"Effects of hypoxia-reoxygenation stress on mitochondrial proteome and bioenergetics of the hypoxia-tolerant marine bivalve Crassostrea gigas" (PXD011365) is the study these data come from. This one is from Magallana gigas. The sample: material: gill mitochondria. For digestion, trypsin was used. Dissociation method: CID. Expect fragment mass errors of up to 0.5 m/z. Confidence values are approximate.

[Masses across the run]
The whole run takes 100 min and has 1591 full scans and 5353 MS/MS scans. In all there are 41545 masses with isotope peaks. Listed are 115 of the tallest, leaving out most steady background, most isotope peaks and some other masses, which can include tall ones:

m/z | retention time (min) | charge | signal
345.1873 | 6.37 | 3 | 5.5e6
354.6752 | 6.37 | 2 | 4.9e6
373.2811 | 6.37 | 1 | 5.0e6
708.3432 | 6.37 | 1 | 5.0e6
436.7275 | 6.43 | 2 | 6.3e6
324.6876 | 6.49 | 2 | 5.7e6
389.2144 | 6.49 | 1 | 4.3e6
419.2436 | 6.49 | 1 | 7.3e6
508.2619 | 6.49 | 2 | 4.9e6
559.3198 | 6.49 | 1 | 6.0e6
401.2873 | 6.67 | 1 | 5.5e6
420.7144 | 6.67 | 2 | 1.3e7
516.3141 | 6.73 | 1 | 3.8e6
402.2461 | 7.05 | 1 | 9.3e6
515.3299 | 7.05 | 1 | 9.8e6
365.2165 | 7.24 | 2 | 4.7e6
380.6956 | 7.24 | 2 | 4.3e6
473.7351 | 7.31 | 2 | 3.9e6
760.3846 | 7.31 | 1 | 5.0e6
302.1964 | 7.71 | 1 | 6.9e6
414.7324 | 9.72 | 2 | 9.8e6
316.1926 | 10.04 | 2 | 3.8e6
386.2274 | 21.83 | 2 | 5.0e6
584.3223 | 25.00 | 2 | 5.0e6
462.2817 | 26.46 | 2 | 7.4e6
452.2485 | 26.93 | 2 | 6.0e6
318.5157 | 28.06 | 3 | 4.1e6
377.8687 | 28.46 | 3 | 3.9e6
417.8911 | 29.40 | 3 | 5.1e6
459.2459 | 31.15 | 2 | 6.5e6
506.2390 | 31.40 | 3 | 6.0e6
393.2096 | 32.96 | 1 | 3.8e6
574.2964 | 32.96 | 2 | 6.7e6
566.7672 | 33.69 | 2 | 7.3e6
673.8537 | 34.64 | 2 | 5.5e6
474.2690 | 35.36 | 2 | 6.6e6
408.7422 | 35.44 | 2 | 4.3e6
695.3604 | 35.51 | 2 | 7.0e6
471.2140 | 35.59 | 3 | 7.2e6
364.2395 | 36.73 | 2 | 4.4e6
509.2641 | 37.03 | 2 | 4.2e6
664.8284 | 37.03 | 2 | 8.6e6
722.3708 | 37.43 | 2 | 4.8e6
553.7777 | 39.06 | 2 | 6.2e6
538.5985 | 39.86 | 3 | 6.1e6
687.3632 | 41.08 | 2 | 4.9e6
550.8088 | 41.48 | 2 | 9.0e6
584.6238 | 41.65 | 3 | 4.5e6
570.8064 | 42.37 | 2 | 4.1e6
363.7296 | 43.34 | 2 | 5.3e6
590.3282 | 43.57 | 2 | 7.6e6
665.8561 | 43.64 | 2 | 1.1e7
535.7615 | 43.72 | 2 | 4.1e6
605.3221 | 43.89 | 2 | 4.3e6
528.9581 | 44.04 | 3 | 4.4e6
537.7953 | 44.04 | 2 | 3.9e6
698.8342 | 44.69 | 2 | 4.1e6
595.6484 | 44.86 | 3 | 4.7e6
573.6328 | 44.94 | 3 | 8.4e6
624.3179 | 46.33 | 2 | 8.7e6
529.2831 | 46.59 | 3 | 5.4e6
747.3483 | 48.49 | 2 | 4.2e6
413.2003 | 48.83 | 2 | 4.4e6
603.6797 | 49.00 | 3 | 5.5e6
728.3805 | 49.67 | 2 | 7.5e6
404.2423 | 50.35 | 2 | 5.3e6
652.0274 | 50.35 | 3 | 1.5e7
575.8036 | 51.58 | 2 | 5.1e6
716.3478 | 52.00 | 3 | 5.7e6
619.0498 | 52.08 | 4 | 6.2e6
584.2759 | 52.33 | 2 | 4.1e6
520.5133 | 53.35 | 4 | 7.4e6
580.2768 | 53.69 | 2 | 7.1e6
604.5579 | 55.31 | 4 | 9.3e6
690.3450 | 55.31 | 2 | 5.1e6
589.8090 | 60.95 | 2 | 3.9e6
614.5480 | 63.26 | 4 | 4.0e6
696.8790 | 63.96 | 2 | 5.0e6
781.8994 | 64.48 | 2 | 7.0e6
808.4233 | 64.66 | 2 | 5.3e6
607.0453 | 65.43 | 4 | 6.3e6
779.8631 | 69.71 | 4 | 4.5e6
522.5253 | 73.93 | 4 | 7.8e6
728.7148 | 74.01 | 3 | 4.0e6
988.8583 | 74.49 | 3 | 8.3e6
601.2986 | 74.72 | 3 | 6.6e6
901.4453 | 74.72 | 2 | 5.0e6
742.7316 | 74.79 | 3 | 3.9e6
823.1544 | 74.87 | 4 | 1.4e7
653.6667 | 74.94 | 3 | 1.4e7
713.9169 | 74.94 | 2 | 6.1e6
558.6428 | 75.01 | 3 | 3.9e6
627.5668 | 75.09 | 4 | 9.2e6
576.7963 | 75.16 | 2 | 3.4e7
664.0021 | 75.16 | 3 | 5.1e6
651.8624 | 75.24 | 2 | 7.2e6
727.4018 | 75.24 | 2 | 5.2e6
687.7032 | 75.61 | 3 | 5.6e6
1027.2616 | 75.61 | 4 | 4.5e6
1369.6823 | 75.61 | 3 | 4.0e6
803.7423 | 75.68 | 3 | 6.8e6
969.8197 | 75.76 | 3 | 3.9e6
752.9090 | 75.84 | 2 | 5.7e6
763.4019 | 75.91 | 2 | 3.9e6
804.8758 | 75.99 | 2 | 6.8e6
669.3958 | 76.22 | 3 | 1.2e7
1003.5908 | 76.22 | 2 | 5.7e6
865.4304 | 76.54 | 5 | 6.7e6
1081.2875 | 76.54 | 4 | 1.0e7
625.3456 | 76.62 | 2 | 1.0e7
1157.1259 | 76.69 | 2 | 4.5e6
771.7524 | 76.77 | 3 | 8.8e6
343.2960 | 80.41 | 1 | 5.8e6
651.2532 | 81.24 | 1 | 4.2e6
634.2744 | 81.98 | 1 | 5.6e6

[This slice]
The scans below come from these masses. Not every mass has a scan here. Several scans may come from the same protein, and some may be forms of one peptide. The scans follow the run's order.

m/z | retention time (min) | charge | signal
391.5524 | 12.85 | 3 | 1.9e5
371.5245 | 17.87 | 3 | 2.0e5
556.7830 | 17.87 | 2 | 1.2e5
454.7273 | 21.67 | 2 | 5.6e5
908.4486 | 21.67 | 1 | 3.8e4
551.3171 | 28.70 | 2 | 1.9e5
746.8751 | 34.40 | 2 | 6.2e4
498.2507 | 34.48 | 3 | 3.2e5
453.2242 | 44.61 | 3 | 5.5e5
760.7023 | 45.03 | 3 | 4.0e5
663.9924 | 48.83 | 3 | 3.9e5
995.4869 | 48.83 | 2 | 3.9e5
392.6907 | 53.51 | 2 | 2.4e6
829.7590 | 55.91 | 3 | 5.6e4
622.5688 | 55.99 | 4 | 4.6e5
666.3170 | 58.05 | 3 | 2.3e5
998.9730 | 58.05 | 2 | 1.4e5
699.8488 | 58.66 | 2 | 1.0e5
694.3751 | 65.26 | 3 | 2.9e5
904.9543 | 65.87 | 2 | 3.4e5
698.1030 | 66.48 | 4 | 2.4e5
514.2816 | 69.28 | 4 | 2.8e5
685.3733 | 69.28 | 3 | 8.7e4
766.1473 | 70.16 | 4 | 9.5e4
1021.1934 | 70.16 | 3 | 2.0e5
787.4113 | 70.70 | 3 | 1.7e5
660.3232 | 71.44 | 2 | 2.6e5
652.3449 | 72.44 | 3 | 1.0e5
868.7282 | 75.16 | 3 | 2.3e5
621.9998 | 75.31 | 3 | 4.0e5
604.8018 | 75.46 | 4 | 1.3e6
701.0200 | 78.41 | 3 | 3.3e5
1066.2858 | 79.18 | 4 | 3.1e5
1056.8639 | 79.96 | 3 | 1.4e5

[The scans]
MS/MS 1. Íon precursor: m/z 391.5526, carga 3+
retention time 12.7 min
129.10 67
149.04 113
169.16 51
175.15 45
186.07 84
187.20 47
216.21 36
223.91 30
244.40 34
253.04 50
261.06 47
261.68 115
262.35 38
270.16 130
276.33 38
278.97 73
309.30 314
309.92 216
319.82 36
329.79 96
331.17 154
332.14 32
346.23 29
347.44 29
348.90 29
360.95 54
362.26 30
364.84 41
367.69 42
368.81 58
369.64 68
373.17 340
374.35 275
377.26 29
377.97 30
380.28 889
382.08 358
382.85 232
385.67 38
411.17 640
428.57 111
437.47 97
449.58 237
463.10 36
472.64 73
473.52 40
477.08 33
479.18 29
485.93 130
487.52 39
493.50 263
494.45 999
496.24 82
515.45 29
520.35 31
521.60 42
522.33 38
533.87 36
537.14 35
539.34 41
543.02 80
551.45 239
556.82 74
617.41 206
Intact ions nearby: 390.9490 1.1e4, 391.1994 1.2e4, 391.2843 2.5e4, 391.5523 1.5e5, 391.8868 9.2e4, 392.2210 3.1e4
Sequence: ANNQKPYLPK 0.99
Protein: Spectrin beta chain (CGI_10013845, K1QFR9, Magallana gigas)
Identified fragments:
186.07,b2
309.30,y5^2
373.17,y6^2
411.17,b4-NH3
437.47,y7^2
494.45,y8^2
520.35,y4
551.45,y9^2
617.41,y5

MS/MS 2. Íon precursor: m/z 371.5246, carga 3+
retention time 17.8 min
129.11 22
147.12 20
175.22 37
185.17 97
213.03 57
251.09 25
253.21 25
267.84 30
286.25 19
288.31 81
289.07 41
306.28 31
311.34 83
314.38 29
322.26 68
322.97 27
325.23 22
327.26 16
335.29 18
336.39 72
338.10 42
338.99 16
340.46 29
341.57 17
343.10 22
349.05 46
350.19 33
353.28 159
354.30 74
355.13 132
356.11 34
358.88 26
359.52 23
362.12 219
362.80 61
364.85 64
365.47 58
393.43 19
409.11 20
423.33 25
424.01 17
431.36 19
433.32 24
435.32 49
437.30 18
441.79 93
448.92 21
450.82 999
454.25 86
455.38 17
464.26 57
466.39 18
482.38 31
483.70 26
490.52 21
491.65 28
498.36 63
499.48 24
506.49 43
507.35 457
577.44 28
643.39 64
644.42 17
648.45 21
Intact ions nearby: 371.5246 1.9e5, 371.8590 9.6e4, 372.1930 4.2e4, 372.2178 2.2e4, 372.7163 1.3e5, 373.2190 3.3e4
Sequence: VIDHALDSDK 0.99
Protein: Spectrin beta chain (CGI_10013845, K1QFR9, Magallana gigas)
Identified fragments:
147.12,y1
185.17,a2
213.03,b2
349.05,y3
441.79,y8-H2O^2
450.82,y8^2
464.26,y4
507.35,y9^2

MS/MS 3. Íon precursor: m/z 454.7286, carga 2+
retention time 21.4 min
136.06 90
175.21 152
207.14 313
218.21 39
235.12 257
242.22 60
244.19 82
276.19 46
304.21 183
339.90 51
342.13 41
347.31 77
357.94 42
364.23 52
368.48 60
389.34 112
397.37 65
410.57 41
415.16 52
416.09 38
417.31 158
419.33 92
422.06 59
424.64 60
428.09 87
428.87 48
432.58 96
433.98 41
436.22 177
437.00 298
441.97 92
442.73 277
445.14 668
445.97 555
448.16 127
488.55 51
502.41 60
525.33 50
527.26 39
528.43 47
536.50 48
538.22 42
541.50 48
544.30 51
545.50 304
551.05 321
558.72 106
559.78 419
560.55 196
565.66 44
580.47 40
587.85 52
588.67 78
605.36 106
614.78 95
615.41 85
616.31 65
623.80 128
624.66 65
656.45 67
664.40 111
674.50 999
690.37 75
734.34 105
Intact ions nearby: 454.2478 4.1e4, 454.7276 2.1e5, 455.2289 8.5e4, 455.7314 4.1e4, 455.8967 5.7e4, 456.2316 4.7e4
Sequence: AYEQLER 0.99
Protein: Spectrin beta chain (CGI_10013845, K1QFR9, Magallana gigas)
Identified fragments:
136.06,imm. Y
175.21,y1
207.14,a2
235.12,b2
304.21,y2
364.23,b3
417.31,y3
419.33,y6^2
527.26,y4-H2O
528.43,y4-NH3
545.50,y4
605.36,b5
656.45,y5-H2O
674.50,y5
734.34,b6

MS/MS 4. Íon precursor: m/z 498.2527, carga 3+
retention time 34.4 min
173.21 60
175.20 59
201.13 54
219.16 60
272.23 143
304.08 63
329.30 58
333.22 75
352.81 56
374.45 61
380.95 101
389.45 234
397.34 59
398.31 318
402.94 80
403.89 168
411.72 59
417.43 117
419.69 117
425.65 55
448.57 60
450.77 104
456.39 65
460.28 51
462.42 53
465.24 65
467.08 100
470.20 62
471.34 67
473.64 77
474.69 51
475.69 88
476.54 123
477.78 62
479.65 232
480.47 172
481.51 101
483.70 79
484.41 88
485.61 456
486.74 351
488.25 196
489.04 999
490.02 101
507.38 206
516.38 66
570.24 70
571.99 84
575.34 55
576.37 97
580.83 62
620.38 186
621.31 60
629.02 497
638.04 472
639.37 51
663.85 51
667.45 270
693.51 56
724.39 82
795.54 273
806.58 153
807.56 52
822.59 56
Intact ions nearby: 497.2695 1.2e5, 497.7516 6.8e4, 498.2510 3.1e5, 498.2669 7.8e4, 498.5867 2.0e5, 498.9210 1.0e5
Sequence: SMNEIEKGTGLSAR 0.90
Protein: Small ribosomal subunit protein mS31 (A0A8W8JDX6, Magallana gigas)
Identified fragments:
175.20,y1
201.13,b2-H2O
219.16,b2
450.77,y9-H2O^2
507.38,y10-H2O^2
516.38,y10^2
571.99,b11-H2O^2 or y11-H2O^2
575.34,b5
629.02,y12-H2O^2
638.04,y12^2

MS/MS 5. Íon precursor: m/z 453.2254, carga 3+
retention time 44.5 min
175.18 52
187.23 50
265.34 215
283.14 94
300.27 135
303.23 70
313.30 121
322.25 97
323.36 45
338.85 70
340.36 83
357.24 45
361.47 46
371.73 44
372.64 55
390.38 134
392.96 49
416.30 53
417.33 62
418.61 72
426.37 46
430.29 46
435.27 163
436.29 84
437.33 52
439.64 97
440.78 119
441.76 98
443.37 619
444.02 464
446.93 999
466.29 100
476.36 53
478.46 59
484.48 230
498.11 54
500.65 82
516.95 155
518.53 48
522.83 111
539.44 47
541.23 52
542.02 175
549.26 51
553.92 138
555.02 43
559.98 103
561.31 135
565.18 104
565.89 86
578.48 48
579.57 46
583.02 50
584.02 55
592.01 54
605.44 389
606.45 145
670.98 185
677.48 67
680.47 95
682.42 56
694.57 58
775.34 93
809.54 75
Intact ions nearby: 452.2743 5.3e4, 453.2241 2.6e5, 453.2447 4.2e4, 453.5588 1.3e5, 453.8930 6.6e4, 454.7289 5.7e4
Sequence: YQVSQADMIFR 0.98
Protein: ADAM10 endopeptidase (CGI_10022029, K1QXL4, Magallana gigas)
Identified fragments:
175.18,y1
322.25,y2
417.33,y3-H2O
435.27,y3
440.78,y7^2
478.46,b4
484.48,y8^2
677.48,b6

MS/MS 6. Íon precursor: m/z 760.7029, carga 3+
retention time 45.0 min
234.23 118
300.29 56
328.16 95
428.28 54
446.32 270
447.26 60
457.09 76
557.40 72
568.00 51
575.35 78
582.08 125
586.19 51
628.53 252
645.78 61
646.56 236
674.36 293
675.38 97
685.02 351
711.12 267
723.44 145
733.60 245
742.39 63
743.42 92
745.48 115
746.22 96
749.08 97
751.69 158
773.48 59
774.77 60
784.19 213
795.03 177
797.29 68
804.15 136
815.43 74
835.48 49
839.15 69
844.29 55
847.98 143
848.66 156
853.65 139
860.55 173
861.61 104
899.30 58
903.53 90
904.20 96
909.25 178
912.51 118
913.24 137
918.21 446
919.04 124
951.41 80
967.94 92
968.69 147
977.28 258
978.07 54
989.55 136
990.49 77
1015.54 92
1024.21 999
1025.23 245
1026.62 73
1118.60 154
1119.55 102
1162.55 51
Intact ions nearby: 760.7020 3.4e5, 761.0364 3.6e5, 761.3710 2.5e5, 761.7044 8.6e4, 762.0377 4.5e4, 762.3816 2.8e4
Sequence: [+42.0106]-ADVEEKTPLHEESVVEPDSK 0.99
Protein: Glycosyl hydrolase family 13 catalytic domain-containing protein (A0A8W8I5U2, Magallana gigas)
Identified fragments:
234.23,y2
300.29,a3
328.16,b3
428.28,y4-H2O
446.32,y4
447.26,y4 isotope
557.40,y5-H2O
575.35,y5
582.08,b10^2
586.19,b5
628.53,y11^2
646.56,b11^2
674.36,y6
675.38,y6 isotope
685.02,y12^2
711.12,b12^2
733.60,y13^2
745.48,b13-H2O^2
773.48,y7
784.19,y14^2
795.03,b14-H2O^2
804.15,b14^2
815.43,b7
839.15,y15-H2O^2
847.98,y15^2
853.65,b15^2
860.55,y8
861.61,y8 isotope
903.53,y16-H2O^2
912.51,b8 or y16^2
918.21,b16^2
977.28,y17^2
989.55,y9
990.49,y9 isotope
1024.21,b18^2
1026.62,y18^2
1118.60,y10
1119.55,y10 isotope
1162.55,b10

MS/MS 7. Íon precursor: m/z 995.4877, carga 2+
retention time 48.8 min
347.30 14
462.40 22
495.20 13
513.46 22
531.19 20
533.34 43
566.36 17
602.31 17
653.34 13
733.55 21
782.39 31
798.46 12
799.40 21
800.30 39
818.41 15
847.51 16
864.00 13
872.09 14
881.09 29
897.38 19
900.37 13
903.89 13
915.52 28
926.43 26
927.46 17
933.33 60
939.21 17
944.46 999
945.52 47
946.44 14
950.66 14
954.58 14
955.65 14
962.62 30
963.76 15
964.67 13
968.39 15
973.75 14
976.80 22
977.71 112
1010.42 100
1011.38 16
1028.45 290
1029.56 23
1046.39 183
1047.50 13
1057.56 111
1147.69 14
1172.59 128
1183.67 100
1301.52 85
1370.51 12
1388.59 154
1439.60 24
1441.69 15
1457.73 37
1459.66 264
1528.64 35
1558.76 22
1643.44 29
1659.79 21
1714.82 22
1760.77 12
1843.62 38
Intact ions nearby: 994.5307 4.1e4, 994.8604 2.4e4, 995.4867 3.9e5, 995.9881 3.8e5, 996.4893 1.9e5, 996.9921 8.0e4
Sequence: TQTTVASEDIPNSLADAEK 0.99
Protein: Spectrin beta chain (CGI_10013845, K1QFR9, Magallana gigas)
Identified fragments:
462.40,y4
531.19,b5
533.34,y5
733.55,y7
800.30,b8-H2O
881.09,y17^2
915.52,b9-H2O
926.43,y9-H2O
933.33,b9
944.46,y9
945.52,y9 isotope
1028.45,b10-H2O
1046.39,b10
1047.50,b10 isotope
1057.56,y10
1172.59,y11
1301.52,y12
1388.59,y13
1439.60,b14-H2O
1457.73,b14
1459.66,y14
1528.64,b15
1558.76,y15
1659.79,y16
1714.82,b17
1843.62,b18

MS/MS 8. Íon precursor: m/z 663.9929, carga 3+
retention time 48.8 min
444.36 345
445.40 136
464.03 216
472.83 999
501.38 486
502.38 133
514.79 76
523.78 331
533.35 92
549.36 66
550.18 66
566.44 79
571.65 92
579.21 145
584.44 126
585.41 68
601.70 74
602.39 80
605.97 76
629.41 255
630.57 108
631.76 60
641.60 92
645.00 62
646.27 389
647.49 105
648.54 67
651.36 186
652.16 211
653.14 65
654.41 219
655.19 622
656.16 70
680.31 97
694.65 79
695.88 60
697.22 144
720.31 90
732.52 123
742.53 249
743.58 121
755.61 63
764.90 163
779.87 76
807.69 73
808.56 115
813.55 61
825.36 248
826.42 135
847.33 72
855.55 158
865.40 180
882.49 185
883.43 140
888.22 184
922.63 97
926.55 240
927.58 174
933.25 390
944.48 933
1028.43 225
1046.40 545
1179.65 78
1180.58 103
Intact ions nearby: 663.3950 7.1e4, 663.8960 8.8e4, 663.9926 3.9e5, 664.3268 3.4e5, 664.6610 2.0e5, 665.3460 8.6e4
Same neutral mass as scan 7, at another charge and at about the same time. Shared peaks include scan 7's b9, b10, y5 and y9.
Sequence: TQTTVASEDIPNSLADAEK 0.90
Protein: Spectrin beta chain (CGI_10013845, K1QFR9, Magallana gigas)
Identified fragments:
472.83,y9^2
514.79,b10-H2O^2
523.78,b10^2
533.35,y5
602.39,b6
629.41,b12^2
646.27,y6
651.36,y12^2
694.65,y13^2
720.31,b14-H2O^2
764.90,b15^2
779.87,y15^2
813.55,b16-H2O^2
847.33,y8
922.63,b18^2
933.25,b9
944.48,y9
1028.43,b10-H2O
1046.40,b10

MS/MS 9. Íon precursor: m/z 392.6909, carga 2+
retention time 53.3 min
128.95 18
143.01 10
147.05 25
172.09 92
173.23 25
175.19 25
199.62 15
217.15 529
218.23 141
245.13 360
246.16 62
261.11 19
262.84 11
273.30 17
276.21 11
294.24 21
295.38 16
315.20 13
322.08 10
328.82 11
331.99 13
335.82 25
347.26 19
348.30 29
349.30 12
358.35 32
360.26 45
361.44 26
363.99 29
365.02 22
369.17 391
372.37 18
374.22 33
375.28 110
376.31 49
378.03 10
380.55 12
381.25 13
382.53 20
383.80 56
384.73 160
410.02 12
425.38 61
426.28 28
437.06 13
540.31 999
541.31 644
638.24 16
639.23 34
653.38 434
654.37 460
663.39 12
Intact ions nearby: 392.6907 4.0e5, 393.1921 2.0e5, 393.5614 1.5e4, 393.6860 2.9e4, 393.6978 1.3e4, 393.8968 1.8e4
Sequence: no confident match

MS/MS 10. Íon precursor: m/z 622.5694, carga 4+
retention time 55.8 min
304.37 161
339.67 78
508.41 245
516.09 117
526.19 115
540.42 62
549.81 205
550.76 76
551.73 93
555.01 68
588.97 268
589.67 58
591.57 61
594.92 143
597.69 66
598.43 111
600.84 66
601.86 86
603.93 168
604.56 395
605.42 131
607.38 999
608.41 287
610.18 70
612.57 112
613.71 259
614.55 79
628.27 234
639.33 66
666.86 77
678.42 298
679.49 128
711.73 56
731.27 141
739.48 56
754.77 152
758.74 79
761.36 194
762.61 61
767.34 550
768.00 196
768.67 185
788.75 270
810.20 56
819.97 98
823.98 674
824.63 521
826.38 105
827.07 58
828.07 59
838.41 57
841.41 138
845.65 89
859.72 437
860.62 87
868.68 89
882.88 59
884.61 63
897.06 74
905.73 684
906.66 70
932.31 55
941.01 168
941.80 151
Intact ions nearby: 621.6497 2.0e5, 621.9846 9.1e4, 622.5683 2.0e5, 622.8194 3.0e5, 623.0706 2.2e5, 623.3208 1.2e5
Sequence: LLNQHQQLKDEIDAYAPEYAK 0.90
Protein: Spectrin beta chain (CGI_10013845, K1QFR9, Magallana gigas)
Identified fragments:
339.67,y6^2
526.19,b13^3
549.81,b14^3
607.38,y5
608.41,y5 isotope
678.42,y6
679.49,y6 isotope
731.27,b12^2
788.75,b13^2
823.98,b14^2
841.41,y7
905.73,b15^2
941.01,b16^2

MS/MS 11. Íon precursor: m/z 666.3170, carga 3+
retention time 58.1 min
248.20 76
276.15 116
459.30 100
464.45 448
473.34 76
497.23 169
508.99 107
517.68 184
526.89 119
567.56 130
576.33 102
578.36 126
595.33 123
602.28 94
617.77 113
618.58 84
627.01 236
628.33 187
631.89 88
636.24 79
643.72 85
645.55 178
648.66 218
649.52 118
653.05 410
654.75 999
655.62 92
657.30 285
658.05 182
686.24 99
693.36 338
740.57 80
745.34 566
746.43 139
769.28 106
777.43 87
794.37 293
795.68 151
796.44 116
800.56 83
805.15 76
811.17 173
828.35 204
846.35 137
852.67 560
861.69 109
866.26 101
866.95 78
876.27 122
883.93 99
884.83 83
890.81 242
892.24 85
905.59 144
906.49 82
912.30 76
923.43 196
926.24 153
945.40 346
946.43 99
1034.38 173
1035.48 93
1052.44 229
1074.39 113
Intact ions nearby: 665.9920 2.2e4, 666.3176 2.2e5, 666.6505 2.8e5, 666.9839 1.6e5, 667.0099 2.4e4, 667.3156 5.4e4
Sequence: FQIQDITVEETDNSETK 0.99
Protein: Spectrin beta chain (CGI_10013845, K1QFR9, Magallana gigas)
Identified fragments:
276.15,b2
464.45,y4 or b8-H2O^2
473.34,b8^2
526.89,y9^2
576.33,y10^2
578.36,y5
602.28,b10^2
627.01,y11^2
653.05,b11^2
693.36,y6
745.34,b6
746.43,b6 isotope
794.37,y7
805.15,y14^2
811.17,b14^2
828.35,b7-H2O
846.35,b7
852.67,y15-H2O^2
861.69,y15^2
923.43,y8
945.40,b8
946.43,b8 isotope
1052.44,y9
1074.39,b9

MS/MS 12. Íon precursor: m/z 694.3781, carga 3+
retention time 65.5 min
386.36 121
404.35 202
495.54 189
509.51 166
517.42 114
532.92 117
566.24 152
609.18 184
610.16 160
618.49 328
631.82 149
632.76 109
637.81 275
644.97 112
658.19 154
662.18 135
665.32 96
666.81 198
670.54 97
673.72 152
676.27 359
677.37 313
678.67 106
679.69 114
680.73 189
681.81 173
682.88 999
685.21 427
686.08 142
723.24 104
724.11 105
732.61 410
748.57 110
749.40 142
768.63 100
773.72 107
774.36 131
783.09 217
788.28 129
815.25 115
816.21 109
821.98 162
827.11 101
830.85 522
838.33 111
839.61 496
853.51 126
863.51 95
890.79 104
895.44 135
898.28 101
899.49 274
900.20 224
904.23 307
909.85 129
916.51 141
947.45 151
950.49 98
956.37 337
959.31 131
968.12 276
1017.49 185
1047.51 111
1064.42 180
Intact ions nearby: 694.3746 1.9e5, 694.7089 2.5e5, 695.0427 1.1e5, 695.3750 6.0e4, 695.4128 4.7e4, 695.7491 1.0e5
Sequence: AVLQELHLLNSNMTIEQK 0.90
Protein: Small ribosomal subunit protein mS31 (A0A8W8JDX6, Magallana gigas)
Identified fragments:
509.51,b9^2
517.42,y4
532.92,y9^2
566.24,b10^2
618.49,y5
666.81,b12^2
732.61,b13^2
749.40,y6
783.09,b14^2
839.61,b15^2
863.51,y7
899.49,y15^2
904.23,b16^2
950.49,y8
956.37,y16^2
968.12,b17^2
1017.49,b9
1064.42,y9

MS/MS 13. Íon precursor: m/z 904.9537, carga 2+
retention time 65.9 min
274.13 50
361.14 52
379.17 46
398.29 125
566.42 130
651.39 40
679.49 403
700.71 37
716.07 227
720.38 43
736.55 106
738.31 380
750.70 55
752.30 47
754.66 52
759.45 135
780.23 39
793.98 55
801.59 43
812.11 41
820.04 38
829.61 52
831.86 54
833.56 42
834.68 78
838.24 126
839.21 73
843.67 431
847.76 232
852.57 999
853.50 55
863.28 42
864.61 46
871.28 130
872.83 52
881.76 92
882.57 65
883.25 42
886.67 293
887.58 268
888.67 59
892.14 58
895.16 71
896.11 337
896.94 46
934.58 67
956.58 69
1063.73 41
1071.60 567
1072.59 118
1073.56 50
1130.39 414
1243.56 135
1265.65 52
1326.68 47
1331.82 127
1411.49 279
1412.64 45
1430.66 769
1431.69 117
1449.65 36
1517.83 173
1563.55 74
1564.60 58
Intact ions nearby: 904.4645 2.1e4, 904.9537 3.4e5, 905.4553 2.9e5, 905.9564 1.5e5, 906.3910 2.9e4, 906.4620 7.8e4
Sequence: RQLPAIGYGDPYVSWS 0.99
Protein: Voltage-dependent calcium channel gamma-5 subunit (CGI_10008416, K1QX73, Magallana gigas)
Identified fragments:
274.13,y2-H2O
361.14,y3-H2O
379.17,y3
398.29,b3
566.42,b5
651.39,a6
679.49,b6
716.07,b13^2
720.38,y6-H2O
736.55,b7
738.31,y6
759.45,b14^2
843.67,b15-H2O^2
852.57,b15^2
896.11,prec-H2O^2
956.58,b9
1071.60,b10
1072.59,b10 isotope
1130.39,y10
1243.56,y11
1331.82,b12
1411.49,y13
1430.66,b13
1431.69,b13 isotope
1517.83,b14

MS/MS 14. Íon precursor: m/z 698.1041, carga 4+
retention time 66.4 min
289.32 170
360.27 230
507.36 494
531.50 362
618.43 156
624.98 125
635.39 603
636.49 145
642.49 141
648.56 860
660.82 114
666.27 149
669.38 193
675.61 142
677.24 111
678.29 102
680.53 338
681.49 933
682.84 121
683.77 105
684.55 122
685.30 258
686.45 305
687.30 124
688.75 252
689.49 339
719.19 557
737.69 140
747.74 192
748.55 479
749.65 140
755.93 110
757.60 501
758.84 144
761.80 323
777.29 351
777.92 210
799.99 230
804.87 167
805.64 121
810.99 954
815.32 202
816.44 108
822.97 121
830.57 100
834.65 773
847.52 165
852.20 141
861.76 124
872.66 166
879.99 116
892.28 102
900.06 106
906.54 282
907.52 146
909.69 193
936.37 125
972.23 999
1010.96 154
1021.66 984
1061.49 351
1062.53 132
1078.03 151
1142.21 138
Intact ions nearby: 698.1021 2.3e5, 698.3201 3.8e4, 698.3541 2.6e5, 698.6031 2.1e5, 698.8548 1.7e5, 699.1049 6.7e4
Sequence: AHEAFITTTDANDEKINAVLQFANR 0.99
Protein: Spectrin beta chain (CGI_10013845, K1QFR9, Magallana gigas)
Identified fragments:
289.32,y2
360.27,y3
507.36,y4
635.39,y5
636.49,y5 isotope
648.56,b18^3
669.38,b6
681.49,b19^3
719.19,b20^3
748.55,y6
749.65,y6 isotope
761.80,b21^3
810.99,b22^3
822.97,b15^2
834.65,b23^3
847.52,y7
852.20,y15^2
909.69,y16^2
972.23,b18^2
1021.66,b19^2
1061.49,y19^2
1078.03,b20^2
1142.21,b21^2

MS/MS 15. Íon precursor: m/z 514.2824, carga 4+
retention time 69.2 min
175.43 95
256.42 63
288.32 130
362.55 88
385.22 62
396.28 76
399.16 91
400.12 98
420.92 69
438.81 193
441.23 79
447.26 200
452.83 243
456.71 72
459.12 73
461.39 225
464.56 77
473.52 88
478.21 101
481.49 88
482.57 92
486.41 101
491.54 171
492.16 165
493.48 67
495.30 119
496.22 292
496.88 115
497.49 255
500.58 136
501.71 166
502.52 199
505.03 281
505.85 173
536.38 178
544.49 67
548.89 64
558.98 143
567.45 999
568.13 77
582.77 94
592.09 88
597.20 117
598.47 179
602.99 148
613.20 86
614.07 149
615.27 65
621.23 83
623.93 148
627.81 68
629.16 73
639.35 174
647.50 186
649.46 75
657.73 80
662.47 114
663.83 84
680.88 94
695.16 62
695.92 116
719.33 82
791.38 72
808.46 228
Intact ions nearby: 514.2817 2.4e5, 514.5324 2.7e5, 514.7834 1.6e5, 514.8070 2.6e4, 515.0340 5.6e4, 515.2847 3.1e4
Sequence: SIHLNENILKDLQQFNK 0.85
Protein: Uncharacterized protein C20orf26 (CGI_10010637, K1QYA6, Magallana gigas)
Identified fragments:
461.39,b8^2
536.38,y4
567.45,y9^2
623.93,y10^2
639.35,b11^2
680.88,y11^2
695.92,b12^2
791.38,b7-NH3
808.46,b7

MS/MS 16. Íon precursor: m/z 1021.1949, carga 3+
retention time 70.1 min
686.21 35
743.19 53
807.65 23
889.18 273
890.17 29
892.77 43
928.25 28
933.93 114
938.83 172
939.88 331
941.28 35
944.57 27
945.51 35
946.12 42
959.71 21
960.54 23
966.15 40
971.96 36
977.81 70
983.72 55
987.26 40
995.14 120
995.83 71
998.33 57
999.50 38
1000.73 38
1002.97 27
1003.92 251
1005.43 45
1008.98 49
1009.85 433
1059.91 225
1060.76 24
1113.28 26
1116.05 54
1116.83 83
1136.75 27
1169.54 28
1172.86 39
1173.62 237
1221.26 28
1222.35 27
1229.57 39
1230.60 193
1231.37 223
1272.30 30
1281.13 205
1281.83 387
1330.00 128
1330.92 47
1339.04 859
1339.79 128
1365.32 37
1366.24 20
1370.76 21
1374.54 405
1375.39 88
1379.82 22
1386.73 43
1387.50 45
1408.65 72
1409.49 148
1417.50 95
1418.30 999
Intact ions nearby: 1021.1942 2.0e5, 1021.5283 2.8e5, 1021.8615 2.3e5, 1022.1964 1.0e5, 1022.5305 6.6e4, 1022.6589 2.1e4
Sequence: LNSADTDNLEIVYENPKQLELVTSEVK 0.99
Protein: Small ribosomal subunit protein mS31 (A0A8W8JDX6, Magallana gigas)
Identified fragments:
807.65,y14^2
889.18,y15^2
938.83,y16^2
944.57,b9
995.14,y17^2
1059.91,y18^2
1169.54,b11-NH3
1173.62,y20^2
1230.60,y21^2
1281.13,y22^2
1339.04,y23^2
1370.76,y12
1374.54,y24^2
1417.50,y25^2

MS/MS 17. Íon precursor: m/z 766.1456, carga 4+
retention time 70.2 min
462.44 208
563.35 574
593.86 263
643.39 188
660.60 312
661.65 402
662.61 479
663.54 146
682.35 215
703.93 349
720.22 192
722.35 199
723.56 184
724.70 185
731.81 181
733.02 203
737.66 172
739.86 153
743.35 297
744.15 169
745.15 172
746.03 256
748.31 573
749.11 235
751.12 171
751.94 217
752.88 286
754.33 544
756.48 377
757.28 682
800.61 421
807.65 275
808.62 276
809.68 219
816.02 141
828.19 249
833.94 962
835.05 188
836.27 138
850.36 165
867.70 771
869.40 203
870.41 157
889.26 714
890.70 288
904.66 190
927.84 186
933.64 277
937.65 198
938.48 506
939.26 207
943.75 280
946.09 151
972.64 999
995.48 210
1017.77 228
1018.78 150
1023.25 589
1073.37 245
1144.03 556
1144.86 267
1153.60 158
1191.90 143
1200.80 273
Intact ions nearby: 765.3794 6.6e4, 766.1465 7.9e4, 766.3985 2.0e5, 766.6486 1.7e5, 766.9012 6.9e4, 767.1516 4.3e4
Same neutral mass as scan 16, in a different charge state and at about the same time. Recurring here: scan 16's y14^2, y15^2 and y16^2.
Sequence: LNSADTDNLEIVYENPKQLELVTSEVK 0.90
Protein: Small ribosomal subunit protein mS31 (A0A8W8JDX6, Magallana gigas)
Identified fragments:
462.44,y4
563.35,y5
662.61,y6
663.54,y6 isotope
807.65,y14^2
889.26,y15^2
904.66,y8
938.48,y16^2
1017.77,y9
1018.78,y9 isotope
1023.25,b18^2
1073.37,b10
1144.03,b20^2
1200.80,b21^2

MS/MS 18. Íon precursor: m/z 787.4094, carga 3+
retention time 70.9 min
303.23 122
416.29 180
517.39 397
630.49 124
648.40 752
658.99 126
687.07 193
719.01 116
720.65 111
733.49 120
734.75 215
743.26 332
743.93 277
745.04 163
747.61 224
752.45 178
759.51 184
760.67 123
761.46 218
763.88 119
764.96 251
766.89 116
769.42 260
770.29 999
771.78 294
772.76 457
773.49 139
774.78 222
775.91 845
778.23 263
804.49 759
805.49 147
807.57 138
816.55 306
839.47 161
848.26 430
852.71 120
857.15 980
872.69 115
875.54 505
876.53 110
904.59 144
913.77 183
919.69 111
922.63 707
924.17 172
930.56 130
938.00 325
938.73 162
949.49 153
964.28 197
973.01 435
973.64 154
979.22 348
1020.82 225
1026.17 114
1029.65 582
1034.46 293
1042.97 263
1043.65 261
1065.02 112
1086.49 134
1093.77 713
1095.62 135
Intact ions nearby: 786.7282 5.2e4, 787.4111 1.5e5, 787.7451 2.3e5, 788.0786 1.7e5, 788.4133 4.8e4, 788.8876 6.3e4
Sequence: AKVIESTDELGNDLAGVMTLQR 0.99
Protein: Spectrin beta chain (CGI_10013845, K1QFR9, Magallana gigas)
Identified fragments:
303.23,y2
416.29,y3
517.39,y4
648.40,y5
687.07,b13^2
743.26,b14^2
804.49,y7
805.49,y7 isotope
807.57,b16^2 or y15-H2O^2
816.55,y15^2
857.15,b17^2
875.54,y8
876.53,y8 isotope
922.63,b18^2
973.01,b19^2
1029.65,b20^2
1093.77,b21^2

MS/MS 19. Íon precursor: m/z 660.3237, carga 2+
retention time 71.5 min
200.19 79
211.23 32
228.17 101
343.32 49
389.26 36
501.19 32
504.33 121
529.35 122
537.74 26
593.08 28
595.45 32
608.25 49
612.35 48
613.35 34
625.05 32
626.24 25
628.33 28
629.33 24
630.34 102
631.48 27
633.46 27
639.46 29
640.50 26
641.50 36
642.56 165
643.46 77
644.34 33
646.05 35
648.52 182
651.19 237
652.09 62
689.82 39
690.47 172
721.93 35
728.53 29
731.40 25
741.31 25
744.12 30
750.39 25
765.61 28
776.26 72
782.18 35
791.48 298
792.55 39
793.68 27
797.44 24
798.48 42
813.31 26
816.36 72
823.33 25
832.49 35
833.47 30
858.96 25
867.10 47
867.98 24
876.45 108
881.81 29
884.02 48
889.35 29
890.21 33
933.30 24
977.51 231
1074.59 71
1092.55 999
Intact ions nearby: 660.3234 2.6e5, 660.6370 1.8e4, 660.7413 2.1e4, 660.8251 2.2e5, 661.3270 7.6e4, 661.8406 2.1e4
Sequence: NIDWTWDTLR 0.99
Protein: non-specific serine/threonine protein kinase (A0A8W8J9V9, Magallana gigas)
Identified fragments:
200.19,a2
211.23,b2-NH3
228.17,b2
343.32,b3
389.26,y3
501.19,a4
504.33,y4
529.35,b4
612.35,b5-H2O
630.34,b5
631.48,b5 isotope
651.19,prec-H2O^2
690.47,y5
791.48,y6
792.55,y6 isotope
798.48,b6-H2O
816.36,b6
977.51,y7
1074.59,y8-H2O
1092.55,y8

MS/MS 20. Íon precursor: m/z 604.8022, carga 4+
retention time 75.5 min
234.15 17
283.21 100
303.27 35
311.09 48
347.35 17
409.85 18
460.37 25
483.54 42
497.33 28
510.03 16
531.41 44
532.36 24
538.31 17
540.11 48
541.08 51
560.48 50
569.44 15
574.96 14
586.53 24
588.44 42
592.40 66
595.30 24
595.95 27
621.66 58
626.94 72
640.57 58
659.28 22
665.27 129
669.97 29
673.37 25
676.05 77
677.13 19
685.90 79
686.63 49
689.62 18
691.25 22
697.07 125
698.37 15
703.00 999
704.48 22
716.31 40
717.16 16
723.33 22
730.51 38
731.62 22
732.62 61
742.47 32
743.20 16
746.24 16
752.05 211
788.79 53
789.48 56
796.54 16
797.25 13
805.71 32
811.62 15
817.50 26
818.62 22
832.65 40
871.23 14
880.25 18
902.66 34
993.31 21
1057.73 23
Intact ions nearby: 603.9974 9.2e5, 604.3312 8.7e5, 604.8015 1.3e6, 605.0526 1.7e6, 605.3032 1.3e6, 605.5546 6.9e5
Sequence: YFLDHQELEYLFSEALDKR 0.99
Protein: Small ribosomal subunit protein mS31 (A0A8W8JDX6, Magallana gigas)
Identified fragments:
283.21,a2
303.27,y2
311.09,b2
588.44,b9^2
665.27,y16^3
669.97,b10^2
685.90,y11^2
697.07,y17-H2O^3 or y17-NH3^3
703.00,y17^3
752.05,y18^3

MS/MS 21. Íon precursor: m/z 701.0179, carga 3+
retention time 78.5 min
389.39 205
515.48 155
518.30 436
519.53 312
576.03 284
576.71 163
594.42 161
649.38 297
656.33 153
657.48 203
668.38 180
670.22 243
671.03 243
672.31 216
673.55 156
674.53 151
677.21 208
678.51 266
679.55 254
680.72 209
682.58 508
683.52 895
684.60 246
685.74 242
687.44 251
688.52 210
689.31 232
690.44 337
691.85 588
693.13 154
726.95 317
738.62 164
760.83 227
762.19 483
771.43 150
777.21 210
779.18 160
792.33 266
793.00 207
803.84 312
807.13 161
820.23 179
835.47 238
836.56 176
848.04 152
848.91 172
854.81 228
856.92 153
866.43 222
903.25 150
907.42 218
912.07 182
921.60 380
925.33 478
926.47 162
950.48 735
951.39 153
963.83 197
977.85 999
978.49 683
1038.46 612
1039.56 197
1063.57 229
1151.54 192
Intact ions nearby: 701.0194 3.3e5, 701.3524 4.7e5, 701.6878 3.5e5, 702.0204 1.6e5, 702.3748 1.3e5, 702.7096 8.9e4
Sequence: IFQEMLYILDWMEEIK 0.99
Protein: Spectrin beta chain (CGI_10013845, K1QFR9, Magallana gigas)
Identified fragments:
389.39,y3 or b3
518.30,y4 or b4
649.38,y5 or b5
726.95,y11^2 or b11^2
792.33,y12^2 or b12^2
835.47,y6
848.04,b13-H2O^2 or y13-H2O^2
856.92,y13^2 or b13^2
907.42,b7-H2O
921.60,b14^2
925.33,b7
926.47,b7 isotope
950.48,y7
951.39,y7 isotope
977.85,b15^2
1038.46,b8
1039.56,b8 isotope
1063.57,y8

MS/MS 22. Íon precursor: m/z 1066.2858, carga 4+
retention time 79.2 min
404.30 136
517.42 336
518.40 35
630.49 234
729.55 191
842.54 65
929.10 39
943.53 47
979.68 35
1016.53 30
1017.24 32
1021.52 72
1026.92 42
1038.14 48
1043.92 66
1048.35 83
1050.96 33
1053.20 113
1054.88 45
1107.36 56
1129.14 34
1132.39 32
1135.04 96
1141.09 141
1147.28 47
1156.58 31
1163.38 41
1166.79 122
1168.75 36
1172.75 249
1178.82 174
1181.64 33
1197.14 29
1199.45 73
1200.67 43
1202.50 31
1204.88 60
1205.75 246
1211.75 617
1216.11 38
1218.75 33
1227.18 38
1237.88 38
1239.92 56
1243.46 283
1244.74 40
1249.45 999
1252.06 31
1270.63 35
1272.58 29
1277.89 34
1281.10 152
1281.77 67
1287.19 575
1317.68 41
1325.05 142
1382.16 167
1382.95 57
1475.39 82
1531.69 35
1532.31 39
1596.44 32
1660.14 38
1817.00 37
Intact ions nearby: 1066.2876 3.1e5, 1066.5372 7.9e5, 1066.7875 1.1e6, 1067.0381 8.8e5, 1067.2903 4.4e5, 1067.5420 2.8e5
Sequence: VIDHALDSDKQVQDYETFTSDLLEWIEQTIVILNDR 0.99
Protein: Spectrin beta chain (CGI_10013845, K1QFR9, Magallana gigas)
Identified fragments:
404.30,y3
517.42,y4
630.49,y5
729.55,y6
842.54,y7
929.10,b16^2
943.53,y8
979.68,b17^2
1053.20,b18^2
1141.09,b29^3
1147.28,b20^2
1178.82,b30^3
1211.75,b31^3
1249.45,b32^3
1287.19,b33^3
1317.68,b23^2
1325.05,b34^3
1382.16,b24^2
1475.39,b25^2
1596.44,b27^2
1817.00,b31^2

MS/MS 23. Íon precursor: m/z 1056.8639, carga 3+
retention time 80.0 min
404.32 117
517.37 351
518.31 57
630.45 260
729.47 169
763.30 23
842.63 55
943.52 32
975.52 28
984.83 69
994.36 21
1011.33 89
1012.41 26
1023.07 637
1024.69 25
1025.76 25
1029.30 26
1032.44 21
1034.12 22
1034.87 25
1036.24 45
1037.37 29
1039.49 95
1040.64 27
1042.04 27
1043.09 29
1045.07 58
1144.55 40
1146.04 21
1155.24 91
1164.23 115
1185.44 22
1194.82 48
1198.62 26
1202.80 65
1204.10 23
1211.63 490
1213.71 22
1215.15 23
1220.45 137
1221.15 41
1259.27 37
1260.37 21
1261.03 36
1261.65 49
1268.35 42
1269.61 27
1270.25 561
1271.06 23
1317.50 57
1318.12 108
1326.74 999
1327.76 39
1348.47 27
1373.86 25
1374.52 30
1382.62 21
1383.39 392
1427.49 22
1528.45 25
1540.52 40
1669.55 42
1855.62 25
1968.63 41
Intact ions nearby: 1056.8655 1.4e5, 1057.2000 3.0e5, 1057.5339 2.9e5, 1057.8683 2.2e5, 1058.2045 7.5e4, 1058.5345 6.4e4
Compared with scan 22, this peptide measures about 1093.54 Da lighter. Shared peaks include that scan's y3, y4, y5, y6, y7 and y8. Moved by the same mass, divided by the ion's charge: that scan's b31^2 to 1270.25 (b21^2 here).
Sequence: QVQDYETFTSDLLEWIEQTIVILNDR 0.99
Protein: Spectrin beta chain (CGI_10013845, K1QFR9, Magallana gigas)
Identified fragments:
404.32,y3
517.37,y4
518.31,y4 isotope
630.45,y5
729.47,y6
763.30,b6
842.63,y7
943.52,y8
1011.33,b8
1012.41,b8 isotope
1029.30,y17^2
1155.24,b19-H2O^2
1164.23,b19^2
1194.82,y20-H2O^2
1211.63,b20-H2O^2
1220.45,b20^2
1259.27,y21-H2O^2
1268.35,y21^2
1270.25,b21^2
1318.12,b22-H2O^2 or b22-NH3^2
1326.74,b22^2
1383.39,b23^2

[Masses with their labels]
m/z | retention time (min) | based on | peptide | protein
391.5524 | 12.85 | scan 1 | ANNQKPYLPK | Spectrin beta chain (K1QFR9)
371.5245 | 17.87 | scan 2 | VIDHALDSDK | Spectrin beta chain (K1QFR9)
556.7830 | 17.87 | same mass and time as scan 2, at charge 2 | VIDHALDSDK | Spectrin beta chain (K1QFR9)
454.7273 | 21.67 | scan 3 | AYEQLER | Spectrin beta chain (K1QFR9)
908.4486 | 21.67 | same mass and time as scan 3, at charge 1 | AYEQLER | Spectrin beta chain (K1QFR9)
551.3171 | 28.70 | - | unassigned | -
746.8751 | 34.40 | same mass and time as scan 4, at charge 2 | SMNEIEKGTGLSAR | Small ribosomal subunit protein mS31 (A0A8W8JDX6)
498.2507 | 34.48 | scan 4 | SMNEIEKGTGLSAR | Small ribosomal subunit protein mS31 (A0A8W8JDX6)
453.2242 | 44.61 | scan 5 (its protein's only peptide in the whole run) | YQVSQADMIFR | ADAM10 endopeptidase (K1QXL4) (rests on one peptide)
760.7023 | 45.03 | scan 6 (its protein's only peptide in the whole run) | [+42.0106]-ADVEEKTPLHEESVVEPDSK | Glycosyl hydrolase family 13 catalytic domain-containing protein (A0A8W8I5U2) (rests on one peptide)
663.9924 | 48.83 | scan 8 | TQTTVASEDIPNSLADAEK | Spectrin beta chain (K1QFR9)
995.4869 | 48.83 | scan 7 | TQTTVASEDIPNSLADAEK | Spectrin beta chain (K1QFR9)
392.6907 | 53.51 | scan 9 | unassigned | -
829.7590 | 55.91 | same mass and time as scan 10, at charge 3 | LLNQHQQLKDEIDAYAPEYAK | Spectrin beta chain (K1QFR9)
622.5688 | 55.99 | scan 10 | LLNQHQQLKDEIDAYAPEYAK | Spectrin beta chain (K1QFR9)
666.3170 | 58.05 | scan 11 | FQIQDITVEETDNSETK | Spectrin beta chain (K1QFR9)
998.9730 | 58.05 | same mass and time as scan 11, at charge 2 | FQIQDITVEETDNSETK | Spectrin beta chain (K1QFR9)
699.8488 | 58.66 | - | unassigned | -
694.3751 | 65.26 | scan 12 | AVLQELHLLNSNMTIEQK | Small ribosomal subunit protein mS31 (A0A8W8JDX6)
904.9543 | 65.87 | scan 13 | RQLPAIGYGDPYVSWS | Voltage-dependent calcium channel gamma-5 subunit (K1QX73)
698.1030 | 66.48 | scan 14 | AHEAFITTTDANDEKINAVLQFANR | Spectrin beta chain (K1QFR9)
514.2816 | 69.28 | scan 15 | SIHLNENILKDLQQFNK | Uncharacterized protein C20orf26 (K1QYA6)
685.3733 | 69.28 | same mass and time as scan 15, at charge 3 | SIHLNENILKDLQQFNK | Uncharacterized protein C20orf26 (K1QYA6)
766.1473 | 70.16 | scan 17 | LNSADTDNLEIVYENPKQLELVTSEVK | Small ribosomal subunit protein mS31 (A0A8W8JDX6)
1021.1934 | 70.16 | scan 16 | LNSADTDNLEIVYENPKQLELVTSEVK | Small ribosomal subunit protein mS31 (A0A8W8JDX6)
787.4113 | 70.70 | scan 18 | AKVIESTDELGNDLAGVMTLQR | Spectrin beta chain (K1QFR9)
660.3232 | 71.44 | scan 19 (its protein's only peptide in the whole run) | NIDWTWDTLR | non-specific serine/threonine protein kinase (A0A8W8J9V9) (rests on one peptide)
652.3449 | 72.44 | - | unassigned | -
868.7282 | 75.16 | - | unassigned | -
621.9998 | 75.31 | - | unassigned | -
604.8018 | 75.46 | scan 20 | YFLDHQELEYLFSEALDKR | Small ribosomal subunit protein mS31 (A0A8W8JDX6)
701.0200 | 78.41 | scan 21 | IFQEMLYILDWMEEIK | Spectrin beta chain (K1QFR9)
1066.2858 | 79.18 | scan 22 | VIDHALDSDKQVQDYETFTSDLLEWIEQTIVILNDR | Spectrin beta chain (K1QFR9)
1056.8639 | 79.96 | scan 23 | QVQDYETFTSDLLEWIEQTIVILNDR | Spectrin beta chain (K1QFR9)

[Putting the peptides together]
- Scans 1, 2, 3, 7, 8, 10, 11, 14, 18, 21, 22 and 23: 11 peptides of Spectrin beta chain (CGI_10013845, K1QFR9, Magallana gigas). These scans cover residues 148-164, 284-319, 366-375, 524-539, 970-991, 1076-1115, 1205-1229 and 1259-1265 of its 2419 residues.
- Scans 4, 12, 16, 17 and 20: 4 peptides of Small ribosomal subunit protein mS31 (A0A8W8JDX6, Magallana gigas). These scans cover residues 682-699, 920-933, 1147-1173 and 1273-1291 of its 1473 residues.